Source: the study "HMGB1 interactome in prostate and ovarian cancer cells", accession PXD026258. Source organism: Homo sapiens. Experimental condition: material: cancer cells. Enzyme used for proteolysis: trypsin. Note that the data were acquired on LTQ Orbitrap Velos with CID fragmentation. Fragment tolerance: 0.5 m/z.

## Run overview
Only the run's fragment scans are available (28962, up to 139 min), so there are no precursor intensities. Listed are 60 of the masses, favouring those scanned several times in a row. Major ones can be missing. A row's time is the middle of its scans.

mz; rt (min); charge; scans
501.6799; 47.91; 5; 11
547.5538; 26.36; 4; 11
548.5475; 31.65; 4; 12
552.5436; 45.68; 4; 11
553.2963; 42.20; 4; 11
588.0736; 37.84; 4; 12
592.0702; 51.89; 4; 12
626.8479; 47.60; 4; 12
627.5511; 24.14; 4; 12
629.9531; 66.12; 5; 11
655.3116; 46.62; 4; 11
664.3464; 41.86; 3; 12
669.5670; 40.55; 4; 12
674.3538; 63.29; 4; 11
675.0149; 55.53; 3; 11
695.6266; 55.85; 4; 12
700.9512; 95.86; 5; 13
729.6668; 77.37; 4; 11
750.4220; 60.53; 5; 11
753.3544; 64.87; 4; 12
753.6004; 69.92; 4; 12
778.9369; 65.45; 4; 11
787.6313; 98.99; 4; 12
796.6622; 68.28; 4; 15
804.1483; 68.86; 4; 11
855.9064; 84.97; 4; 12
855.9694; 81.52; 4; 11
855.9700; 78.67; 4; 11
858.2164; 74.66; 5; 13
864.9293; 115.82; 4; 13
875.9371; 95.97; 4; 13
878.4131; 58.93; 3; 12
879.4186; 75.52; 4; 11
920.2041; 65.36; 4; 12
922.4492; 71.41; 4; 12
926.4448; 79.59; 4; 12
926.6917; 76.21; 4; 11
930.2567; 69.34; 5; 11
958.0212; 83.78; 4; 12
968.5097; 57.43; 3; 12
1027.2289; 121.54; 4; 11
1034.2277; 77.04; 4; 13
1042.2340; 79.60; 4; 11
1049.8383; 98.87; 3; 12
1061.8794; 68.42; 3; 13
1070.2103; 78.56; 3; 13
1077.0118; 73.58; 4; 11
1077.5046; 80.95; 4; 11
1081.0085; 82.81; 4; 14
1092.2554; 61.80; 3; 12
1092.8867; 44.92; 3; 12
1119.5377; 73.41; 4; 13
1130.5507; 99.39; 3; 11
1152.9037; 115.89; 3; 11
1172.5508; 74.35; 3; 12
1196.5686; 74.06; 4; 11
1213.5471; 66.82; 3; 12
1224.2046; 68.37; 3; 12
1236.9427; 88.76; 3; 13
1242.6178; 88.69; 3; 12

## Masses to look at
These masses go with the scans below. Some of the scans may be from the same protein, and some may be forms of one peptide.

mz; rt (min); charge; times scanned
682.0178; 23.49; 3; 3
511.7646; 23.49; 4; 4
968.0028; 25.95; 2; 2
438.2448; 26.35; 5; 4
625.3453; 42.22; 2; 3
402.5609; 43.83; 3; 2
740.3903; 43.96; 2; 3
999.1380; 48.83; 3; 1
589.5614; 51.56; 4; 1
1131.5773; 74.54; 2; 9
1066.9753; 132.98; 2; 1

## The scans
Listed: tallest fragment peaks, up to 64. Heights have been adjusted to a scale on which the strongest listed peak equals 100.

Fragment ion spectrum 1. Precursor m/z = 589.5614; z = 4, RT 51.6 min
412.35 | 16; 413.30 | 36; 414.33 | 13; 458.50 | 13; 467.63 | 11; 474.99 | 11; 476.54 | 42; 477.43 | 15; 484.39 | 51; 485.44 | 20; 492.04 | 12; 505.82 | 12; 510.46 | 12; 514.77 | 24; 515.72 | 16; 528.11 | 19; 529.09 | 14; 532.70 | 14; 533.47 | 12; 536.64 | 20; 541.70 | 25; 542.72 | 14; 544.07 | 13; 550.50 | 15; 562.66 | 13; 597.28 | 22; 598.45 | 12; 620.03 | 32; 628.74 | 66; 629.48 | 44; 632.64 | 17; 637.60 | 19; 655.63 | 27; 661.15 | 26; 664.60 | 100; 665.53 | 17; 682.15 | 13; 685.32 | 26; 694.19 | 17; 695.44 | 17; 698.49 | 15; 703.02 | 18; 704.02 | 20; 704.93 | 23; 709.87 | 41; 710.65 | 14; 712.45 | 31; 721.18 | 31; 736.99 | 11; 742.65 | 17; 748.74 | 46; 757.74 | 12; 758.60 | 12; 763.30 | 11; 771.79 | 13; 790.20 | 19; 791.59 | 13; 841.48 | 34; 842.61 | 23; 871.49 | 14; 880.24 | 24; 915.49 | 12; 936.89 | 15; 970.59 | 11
Best match: LDKEKAETLASSLQEDLAHTR, very high, 99%
Source protein: Cytospin-A (SPECC1L, Q69YQ0)
Assignments:
- y3 +HTR, 413.30
- y4 +A, 484.39
- y6 +DL, 712.45
- y7 +E, 841.48
- y11 2+, 628.74
- y12 2+ +A, 664.60
- y13 2+ +L, 721.18
- y19 3+, 709.87
- b8, 915.49
- b8 2+, 458.50
- b10 2+ +LA, 550.50
- b12 2+ +SS, 637.60
- b16 2+, 880.24
- y6-NH3, 695.44
- b13 2+ or b19 3+, 694.19
- y3 isotope, 414.33
- y4 isotope, 485.44
- y7 isotope, 842.61

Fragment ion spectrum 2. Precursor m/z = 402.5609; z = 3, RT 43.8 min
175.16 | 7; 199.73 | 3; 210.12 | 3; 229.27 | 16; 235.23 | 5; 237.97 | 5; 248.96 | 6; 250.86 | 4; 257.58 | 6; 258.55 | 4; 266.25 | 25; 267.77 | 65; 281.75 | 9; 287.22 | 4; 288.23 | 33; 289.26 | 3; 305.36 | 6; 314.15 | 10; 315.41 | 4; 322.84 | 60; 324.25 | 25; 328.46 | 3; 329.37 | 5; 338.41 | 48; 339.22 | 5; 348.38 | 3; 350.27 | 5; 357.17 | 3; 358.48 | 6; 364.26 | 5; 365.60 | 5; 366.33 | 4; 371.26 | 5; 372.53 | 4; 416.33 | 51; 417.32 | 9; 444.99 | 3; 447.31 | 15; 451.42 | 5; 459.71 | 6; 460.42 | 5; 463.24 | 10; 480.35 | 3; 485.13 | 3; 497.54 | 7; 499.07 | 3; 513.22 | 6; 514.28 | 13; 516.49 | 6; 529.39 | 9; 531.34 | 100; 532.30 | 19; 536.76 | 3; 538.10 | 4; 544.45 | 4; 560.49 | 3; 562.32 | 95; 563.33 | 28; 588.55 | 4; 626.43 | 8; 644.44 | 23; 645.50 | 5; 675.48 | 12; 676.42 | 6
Best match: FLITSNNQLR, very high, 99%
Source protein: DNA polymerase nu (POLN, Q7Z5Q5)
Assignments:
- y1 +R, 175.16
- y2 +L, 288.23
- y3 +Q, 416.33
- y5 +NN, 644.44
- y5 2+, 322.84
- b5, 562.32
- b5 2+, 281.75
- a4, 447.31
- y3 isotope, 417.32
- b5 isotope, 563.33
- y5 isotope, 645.50

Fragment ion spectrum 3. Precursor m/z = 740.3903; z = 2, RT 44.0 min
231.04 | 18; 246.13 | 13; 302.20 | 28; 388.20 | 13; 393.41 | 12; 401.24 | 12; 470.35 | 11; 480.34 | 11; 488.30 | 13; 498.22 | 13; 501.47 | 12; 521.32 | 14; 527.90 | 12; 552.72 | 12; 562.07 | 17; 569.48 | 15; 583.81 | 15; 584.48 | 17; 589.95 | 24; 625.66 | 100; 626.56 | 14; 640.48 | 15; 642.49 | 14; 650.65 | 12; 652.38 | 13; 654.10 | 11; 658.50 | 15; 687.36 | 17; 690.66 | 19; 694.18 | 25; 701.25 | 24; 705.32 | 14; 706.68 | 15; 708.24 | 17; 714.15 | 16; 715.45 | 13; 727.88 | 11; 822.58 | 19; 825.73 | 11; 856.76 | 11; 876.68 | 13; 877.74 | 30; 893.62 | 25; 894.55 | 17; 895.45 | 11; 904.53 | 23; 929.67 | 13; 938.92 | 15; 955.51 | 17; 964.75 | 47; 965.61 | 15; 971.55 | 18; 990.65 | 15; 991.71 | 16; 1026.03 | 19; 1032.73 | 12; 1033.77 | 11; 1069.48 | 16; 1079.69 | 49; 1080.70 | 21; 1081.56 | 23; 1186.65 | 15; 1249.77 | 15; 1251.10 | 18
Best match: TEAVDAATAEKVFK, very high, 99%
Source protein: Immunoglobulin G-binding protein G (spg, P06654, Streptococcus sp.), a common contaminant
Assignments:
- y3 +VFK, 393.41
- y4 +K, 521.32
- y7 +TAE, 822.58
- y8 +A, 893.62
- y9 +A, 964.75
- y10 +D, 1079.69
- y11 2+ +V, 589.95
- y12 +A, 1249.77
- y12 2+, 625.66
- b2 +TE, 231.04
- b3 +A, 302.20
- b4 +V, 401.24
- b12, 1186.65
- b5-H2O, 498.22
- b7-H2O, 640.48
- a5, 488.30
- b7 or b13-H2O 2+, 658.50
- y8 isotope, 894.55
- y9 isotope, 965.61
- y10 isotope, 1080.70

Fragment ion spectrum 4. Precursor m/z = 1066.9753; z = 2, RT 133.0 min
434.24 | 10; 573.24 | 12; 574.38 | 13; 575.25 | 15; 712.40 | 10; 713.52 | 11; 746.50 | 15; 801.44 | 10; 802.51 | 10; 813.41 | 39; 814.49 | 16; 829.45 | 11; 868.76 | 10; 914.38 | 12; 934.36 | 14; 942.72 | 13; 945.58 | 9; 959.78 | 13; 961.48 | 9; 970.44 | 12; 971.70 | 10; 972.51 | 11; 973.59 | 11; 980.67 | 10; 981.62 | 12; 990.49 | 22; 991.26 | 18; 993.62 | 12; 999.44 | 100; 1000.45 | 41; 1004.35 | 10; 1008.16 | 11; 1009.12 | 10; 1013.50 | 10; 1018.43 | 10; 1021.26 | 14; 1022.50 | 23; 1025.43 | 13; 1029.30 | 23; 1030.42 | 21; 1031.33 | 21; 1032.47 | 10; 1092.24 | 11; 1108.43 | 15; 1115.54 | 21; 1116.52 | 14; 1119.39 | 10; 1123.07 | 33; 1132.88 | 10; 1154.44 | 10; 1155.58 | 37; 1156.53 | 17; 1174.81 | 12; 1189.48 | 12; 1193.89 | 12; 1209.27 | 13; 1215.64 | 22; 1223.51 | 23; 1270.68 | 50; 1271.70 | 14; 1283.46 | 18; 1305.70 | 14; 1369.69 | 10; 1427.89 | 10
Best match: no reliable match

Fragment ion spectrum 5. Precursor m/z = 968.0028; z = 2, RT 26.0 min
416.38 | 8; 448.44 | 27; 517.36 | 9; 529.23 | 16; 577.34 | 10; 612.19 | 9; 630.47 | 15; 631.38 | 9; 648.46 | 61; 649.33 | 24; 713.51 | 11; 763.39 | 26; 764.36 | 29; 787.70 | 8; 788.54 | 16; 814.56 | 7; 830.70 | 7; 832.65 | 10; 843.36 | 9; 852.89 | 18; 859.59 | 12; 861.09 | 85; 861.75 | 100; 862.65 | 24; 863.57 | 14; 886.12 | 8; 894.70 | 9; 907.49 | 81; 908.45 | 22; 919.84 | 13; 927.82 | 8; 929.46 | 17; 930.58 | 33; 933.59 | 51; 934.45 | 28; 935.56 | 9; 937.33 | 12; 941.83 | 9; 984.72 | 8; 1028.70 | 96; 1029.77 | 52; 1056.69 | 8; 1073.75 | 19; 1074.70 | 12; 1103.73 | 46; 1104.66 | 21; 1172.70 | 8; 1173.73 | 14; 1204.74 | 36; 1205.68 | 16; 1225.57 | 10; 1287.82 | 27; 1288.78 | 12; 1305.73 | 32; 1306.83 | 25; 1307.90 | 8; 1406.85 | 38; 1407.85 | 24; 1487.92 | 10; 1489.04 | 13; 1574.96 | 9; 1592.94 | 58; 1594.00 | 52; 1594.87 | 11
Best match: TLKGETTTK(+42.01)AVDAETAEK, very high, 99%
Source protein: Immunoglobulin G-binding protein G (spg, P06654, Streptococcus sp.), a common contaminant
Assignments:
- y4, 448.44
- y5 +E, 577.34
- y6 +A, 648.46
- y7 +D, 763.39
- y9 +AV, 933.59
- y10 +K(+42.01), 1103.73
- y11 +T, 1204.74
- y12 +T, 1305.73
- y13 +T, 1406.85
- y15 +GE, 1592.94
- y16 2+ +K, 861.09
- b6, 630.47
- b8 +TT, 832.65
- b10 +K(+42.01)A, 1073.75
- b11 +V, 1172.70
- b12 +D, 1287.82
- b14 +AE, 1487.92
- b16 2+ +TA, 830.70
- b7-H2O, 713.51
- b8-H2O, 814.56
- b9-H2O, 984.72
- b10-NH3, 1056.69
- b17-H2O 2+, 886.12
- y6 isotope, 649.33
- y9 isotope, 934.45
- b10 isotope, 1074.70
- y10 isotope, 1104.66
- y11 isotope, 1205.68
- y12 isotope, 1306.83
- y13 isotope, 1407.85
- y15 isotope, 1594.00

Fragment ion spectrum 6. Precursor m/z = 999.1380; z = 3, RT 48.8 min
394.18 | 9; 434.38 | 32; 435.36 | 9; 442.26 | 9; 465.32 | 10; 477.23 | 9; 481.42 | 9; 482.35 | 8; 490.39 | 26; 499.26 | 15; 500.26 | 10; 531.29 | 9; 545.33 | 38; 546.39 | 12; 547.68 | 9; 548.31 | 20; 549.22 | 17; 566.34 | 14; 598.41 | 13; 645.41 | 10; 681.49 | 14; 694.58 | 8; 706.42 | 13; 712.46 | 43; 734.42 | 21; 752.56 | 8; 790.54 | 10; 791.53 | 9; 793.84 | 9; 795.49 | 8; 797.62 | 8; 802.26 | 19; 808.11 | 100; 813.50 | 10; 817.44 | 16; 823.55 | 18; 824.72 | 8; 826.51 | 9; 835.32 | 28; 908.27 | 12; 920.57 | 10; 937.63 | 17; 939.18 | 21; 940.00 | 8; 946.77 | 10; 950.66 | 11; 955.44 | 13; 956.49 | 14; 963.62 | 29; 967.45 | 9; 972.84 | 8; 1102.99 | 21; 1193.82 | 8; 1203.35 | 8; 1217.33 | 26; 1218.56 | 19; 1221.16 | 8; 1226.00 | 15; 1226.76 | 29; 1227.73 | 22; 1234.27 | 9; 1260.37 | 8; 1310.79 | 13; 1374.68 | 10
Best match: ETQTDSISRYETSSTSAGDRYDSLLGR, high, 90%
Source protein: Protein phosphatase 1 regulatory subunit 12A (PPP1R12A, O14974)
Assignments:
- y5, 545.33
- y7 +YD, 823.55
- y8 2+ +R, 490.39
- y17 2+, 908.27
- y19 3+ +RY, 712.46
- y22 3+ +SIS, 808.11
- b14 2+, 793.84
- b22 2+, 1226.00
- b4-H2O, 442.26
- y5 isotope, 546.39
- y7 isotope, 824.72

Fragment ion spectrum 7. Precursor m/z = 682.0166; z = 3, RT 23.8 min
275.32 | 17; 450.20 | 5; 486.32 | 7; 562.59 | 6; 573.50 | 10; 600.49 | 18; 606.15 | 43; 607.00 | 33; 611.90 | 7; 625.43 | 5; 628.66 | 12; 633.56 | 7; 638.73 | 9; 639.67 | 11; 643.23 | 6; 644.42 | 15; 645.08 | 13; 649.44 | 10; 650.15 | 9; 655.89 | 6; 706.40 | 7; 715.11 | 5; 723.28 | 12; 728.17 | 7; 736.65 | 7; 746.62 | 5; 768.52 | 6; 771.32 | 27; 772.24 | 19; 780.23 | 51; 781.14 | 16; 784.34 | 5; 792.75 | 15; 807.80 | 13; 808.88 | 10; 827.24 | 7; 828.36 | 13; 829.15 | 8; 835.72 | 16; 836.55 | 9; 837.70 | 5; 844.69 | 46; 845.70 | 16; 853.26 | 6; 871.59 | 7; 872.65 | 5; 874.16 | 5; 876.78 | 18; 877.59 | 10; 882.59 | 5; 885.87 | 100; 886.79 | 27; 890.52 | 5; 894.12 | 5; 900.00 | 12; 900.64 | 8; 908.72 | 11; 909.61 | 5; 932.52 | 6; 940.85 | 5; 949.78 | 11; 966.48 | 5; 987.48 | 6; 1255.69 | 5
Best match: LDKENAIDRAEQAEADKK, low, 50% or LDKENALDRAEQAEADKK, low, 50%
Source protein: Tropomyosin alpha-1 chain (TPM1, P09493) (or a close relative)
Assignments for the first candidate:
- y2 +KK, 275.32
- y10 2+, 573.50
- y13 2+ +AID, 723.28
- y14 2+ +N, 780.23
- y15 2+ +E, 844.69
- y16 2+ +K, 908.72
- y16 3+, 606.15
- b4, 486.32
- b7 +NAI, 784.34
- b8 2+ +D, 450.20
- b11 +RAE, 1255.69
- b11 2+, 628.66
- b13 2+ +QA, 728.17
- b14 2+ +E, 792.75
- b15 2+ +A, 828.36
- b16 2+ +D, 885.87
- b17 2+ +K, 949.78
- y6-NH3 or y17 3+, 644.42

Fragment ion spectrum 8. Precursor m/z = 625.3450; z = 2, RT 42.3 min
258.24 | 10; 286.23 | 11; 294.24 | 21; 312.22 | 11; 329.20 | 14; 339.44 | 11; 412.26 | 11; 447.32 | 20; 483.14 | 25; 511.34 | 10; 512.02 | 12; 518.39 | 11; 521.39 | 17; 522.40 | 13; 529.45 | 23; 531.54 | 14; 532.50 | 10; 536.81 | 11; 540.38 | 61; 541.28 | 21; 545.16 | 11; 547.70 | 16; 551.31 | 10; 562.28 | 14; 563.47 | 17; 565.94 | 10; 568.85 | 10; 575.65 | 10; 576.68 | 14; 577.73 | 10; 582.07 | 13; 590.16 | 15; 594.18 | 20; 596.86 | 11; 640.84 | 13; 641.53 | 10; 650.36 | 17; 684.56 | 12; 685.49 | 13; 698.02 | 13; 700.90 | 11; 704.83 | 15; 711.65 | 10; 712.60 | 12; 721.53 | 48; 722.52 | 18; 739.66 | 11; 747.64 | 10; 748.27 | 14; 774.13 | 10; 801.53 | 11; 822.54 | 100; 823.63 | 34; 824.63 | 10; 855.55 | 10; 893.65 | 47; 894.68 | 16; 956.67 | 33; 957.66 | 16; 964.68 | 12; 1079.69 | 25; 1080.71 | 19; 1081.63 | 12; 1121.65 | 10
Relative to scan 3, the neutral mass is about 230.09 Da lighter. Shared peaks include that scan's y4, y7, y8, y9, y10 and y11 2+. Moved by the same mass: scan 3's b12 to 956.67 (b10 here).
Best match: AVDAATAEKVFK, very high, 99%
Source protein: Immunoglobulin G-binding protein G (spg, P06654, Streptococcus sp.), a common contaminant
Assignments:
- y2 +FK, 294.24
- y4 +KV, 521.39
- y5 +E, 650.36
- y6 +A, 721.53
- y7 +T, 822.54
- y8 +A, 893.65
- y8 2+, 447.32
- y9 +A, 964.68
- y10 +D, 1079.69
- y10 2+, 540.38
- y11 2+ +V, 590.16
- b3 +AVD, 286.23
- b6 +AAT, 529.45
- b10, 956.67
- b6-H2O, 511.34
- a3, 258.24
- a4, 329.20
- y6 isotope, 722.52
- y7 isotope, 823.63
- y8 isotope, 894.68
- b10 isotope, 957.66
- y10 isotope, 1080.71

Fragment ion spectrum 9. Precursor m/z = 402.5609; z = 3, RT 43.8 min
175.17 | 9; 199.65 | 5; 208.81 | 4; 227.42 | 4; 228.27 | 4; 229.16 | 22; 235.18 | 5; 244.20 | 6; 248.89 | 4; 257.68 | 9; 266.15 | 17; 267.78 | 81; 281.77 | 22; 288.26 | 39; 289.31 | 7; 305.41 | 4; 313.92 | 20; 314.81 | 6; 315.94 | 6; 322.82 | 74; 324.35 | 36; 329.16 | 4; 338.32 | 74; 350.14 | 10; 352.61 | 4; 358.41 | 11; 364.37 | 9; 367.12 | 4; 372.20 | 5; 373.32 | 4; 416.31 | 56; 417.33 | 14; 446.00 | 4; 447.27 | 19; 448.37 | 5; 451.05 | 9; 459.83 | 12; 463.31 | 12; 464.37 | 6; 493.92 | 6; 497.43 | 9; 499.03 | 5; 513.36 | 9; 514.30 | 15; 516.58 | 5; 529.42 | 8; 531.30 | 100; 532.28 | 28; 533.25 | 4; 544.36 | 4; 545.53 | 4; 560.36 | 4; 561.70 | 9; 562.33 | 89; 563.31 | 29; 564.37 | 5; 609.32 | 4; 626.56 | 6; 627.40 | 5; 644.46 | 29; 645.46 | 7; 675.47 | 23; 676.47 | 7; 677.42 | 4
The same precursor as scan 2 and at about the same time. Shared peaks include scan 2's b5, b5 2+, y1, y2, y3, y5 and y5 2+.
Best match: FLITSNNQLR, very high, 98%
Source protein: DNA polymerase nu (POLN, Q7Z5Q5)
Assignments:
- y1 +R, 175.17
- y2 +L, 288.26
- y3 +Q, 416.31
- y5 +NN, 644.46
- y5 2+, 322.82
- b5, 562.33
- b5 2+, 281.77
- b8 2+ +NNQ, 459.83
- y4-NH3, 513.36
- b5-H2O, 544.36
- y3 isotope, 417.33
- b5 isotope, 563.31
- y5 isotope, 645.46

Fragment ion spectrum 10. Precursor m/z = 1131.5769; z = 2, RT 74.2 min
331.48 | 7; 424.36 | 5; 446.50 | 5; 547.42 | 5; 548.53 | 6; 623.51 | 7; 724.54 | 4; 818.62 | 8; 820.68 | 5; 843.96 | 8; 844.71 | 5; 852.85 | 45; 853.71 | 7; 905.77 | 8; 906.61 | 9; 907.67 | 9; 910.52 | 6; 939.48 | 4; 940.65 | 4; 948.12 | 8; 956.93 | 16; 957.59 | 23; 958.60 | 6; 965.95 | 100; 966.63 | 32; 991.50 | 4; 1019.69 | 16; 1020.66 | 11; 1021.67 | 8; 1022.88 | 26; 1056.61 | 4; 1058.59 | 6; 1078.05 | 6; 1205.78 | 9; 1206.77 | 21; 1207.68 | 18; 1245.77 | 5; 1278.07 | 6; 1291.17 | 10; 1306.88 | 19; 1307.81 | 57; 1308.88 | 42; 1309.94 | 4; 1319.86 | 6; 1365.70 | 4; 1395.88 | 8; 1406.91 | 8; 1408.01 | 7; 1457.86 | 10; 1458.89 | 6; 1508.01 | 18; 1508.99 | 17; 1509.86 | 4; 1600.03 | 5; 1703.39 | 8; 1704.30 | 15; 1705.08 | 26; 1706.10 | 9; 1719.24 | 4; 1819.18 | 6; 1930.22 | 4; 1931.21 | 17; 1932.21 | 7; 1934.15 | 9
Best match: GYLPEPVTVTWNSGTLTN(+0.98)GVR, low, 40%
Assignments:
- y3 +GVR, 331.48
- y4 +N(+0.98), 446.50
- y5 +T, 547.42
- y8 +GTL, 818.62
- y9 +S, 905.77
- y10 +N, 1019.69
- y11 +W, 1205.78
- y12 +T, 1306.88
- y10 isotope, 1020.66

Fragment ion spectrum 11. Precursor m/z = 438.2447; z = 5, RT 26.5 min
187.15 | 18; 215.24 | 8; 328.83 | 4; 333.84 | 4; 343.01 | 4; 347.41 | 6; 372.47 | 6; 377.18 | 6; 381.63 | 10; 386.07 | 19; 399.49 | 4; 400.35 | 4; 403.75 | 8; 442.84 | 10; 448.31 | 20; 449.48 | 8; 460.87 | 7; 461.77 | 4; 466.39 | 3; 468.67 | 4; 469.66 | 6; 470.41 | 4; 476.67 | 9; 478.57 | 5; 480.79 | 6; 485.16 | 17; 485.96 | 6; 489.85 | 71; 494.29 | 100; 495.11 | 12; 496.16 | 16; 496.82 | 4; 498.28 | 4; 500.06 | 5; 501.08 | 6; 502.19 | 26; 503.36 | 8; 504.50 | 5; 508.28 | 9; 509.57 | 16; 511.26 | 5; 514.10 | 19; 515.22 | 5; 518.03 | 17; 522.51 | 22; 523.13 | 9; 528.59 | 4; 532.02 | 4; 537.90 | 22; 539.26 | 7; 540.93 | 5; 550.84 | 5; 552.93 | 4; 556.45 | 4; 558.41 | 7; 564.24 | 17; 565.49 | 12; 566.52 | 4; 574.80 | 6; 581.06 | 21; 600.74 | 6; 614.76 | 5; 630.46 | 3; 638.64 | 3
Best match: EEMPEQTAKRMLSLLGILK, moderate, 80%
Source protein: Intraflagellar transport protein 81 homolog (IFT81, Q8WYA0), if the peptide is right
Assignments:
- y3 2+ +ILK, 187.15
- y9 2+, 494.29
- b9 2+, 523.13

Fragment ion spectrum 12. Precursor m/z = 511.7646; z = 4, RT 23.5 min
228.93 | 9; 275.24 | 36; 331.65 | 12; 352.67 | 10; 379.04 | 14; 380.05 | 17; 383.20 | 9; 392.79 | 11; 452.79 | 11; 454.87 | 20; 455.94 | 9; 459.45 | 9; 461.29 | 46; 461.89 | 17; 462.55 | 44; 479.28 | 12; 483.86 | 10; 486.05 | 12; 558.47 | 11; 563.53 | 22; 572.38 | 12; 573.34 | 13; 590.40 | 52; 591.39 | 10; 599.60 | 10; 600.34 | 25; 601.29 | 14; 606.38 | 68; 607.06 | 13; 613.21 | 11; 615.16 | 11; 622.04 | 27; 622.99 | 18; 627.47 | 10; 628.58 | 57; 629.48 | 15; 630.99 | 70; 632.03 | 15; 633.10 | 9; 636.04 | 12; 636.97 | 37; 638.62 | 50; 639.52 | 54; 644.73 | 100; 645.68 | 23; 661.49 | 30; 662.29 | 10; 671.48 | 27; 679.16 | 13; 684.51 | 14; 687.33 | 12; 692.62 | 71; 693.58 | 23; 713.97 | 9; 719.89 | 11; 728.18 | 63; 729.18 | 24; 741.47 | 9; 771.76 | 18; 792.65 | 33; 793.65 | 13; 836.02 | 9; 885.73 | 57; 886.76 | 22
Best match: LDKENAIDRAEQAEADKK, low, 50% or LDKENALDRAEQAEADKK, low, 50%
Source protein: Tropomyosin alpha-1 chain (TPM1, P09493) (or a close relative)
Assignments for the first candidate:
- y2 +KK, 275.24
- y4 +AD, 461.29
- y5 +E, 590.40
- y6 +A, 661.49
- y11 2+, 630.99
- y12 2+ +I, 687.33
- y16 3+, 606.38
- y17 3+ +D, 644.73
- b5, 600.34
- b6 +A, 671.48
- b7 2+ +I, 392.79
- b11 2+, 628.58
- b12 2+ +Q, 692.62
- b13 2+ +A, 728.18
- b14 2+ +E, 792.65
- b16 2+ +AD, 885.73
- y5-H2O or a5, 572.38
- y10 2+ or y5-NH3, 573.34
- y5 isotope, 591.39

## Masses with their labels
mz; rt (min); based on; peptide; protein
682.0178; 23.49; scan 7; LDKENAIDRAEQAEADKK (I or L uncertain); TPM1 (or a close relative)
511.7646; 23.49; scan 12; LDKENAIDRAEQAEADKK (I or L uncertain); TPM1 (or a close relative)
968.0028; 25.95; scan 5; TLKGETTTK(+42.01)AVDAETAEK; spg of Streptococcus sp., a contaminant
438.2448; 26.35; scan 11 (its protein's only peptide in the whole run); EEMPEQTAKRMLSLLGILK (uncertain); IFT81, if the peptide is right (rests on one peptide)
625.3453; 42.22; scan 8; AVDAATAEKVFK; spg of Streptococcus sp., a contaminant
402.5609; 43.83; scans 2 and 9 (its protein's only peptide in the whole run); FLITSNNQLR; POLN (rests on one peptide)
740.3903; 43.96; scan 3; TEAVDAATAEKVFK; spg of Streptococcus sp., a contaminant
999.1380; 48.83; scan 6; ETQTDSISRYETSSTSAGDRYDSLLGR; PPP1R12A
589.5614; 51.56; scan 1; LDKEKAETLASSLQEDLAHTR; SPECC1L
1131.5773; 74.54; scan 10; GYLPEPVTVTWNSGTLTN(+0.98)GVR (only a guess); -
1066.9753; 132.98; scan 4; not assigned; -

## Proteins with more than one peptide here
- Scans 3, 5 and 8: 3 peptides of Immunoglobulin G-binding protein G (spg, P06654, Streptococcus sp.), a common contaminant. These scans cover residues 244-257 and 307-324 of its 448 residues.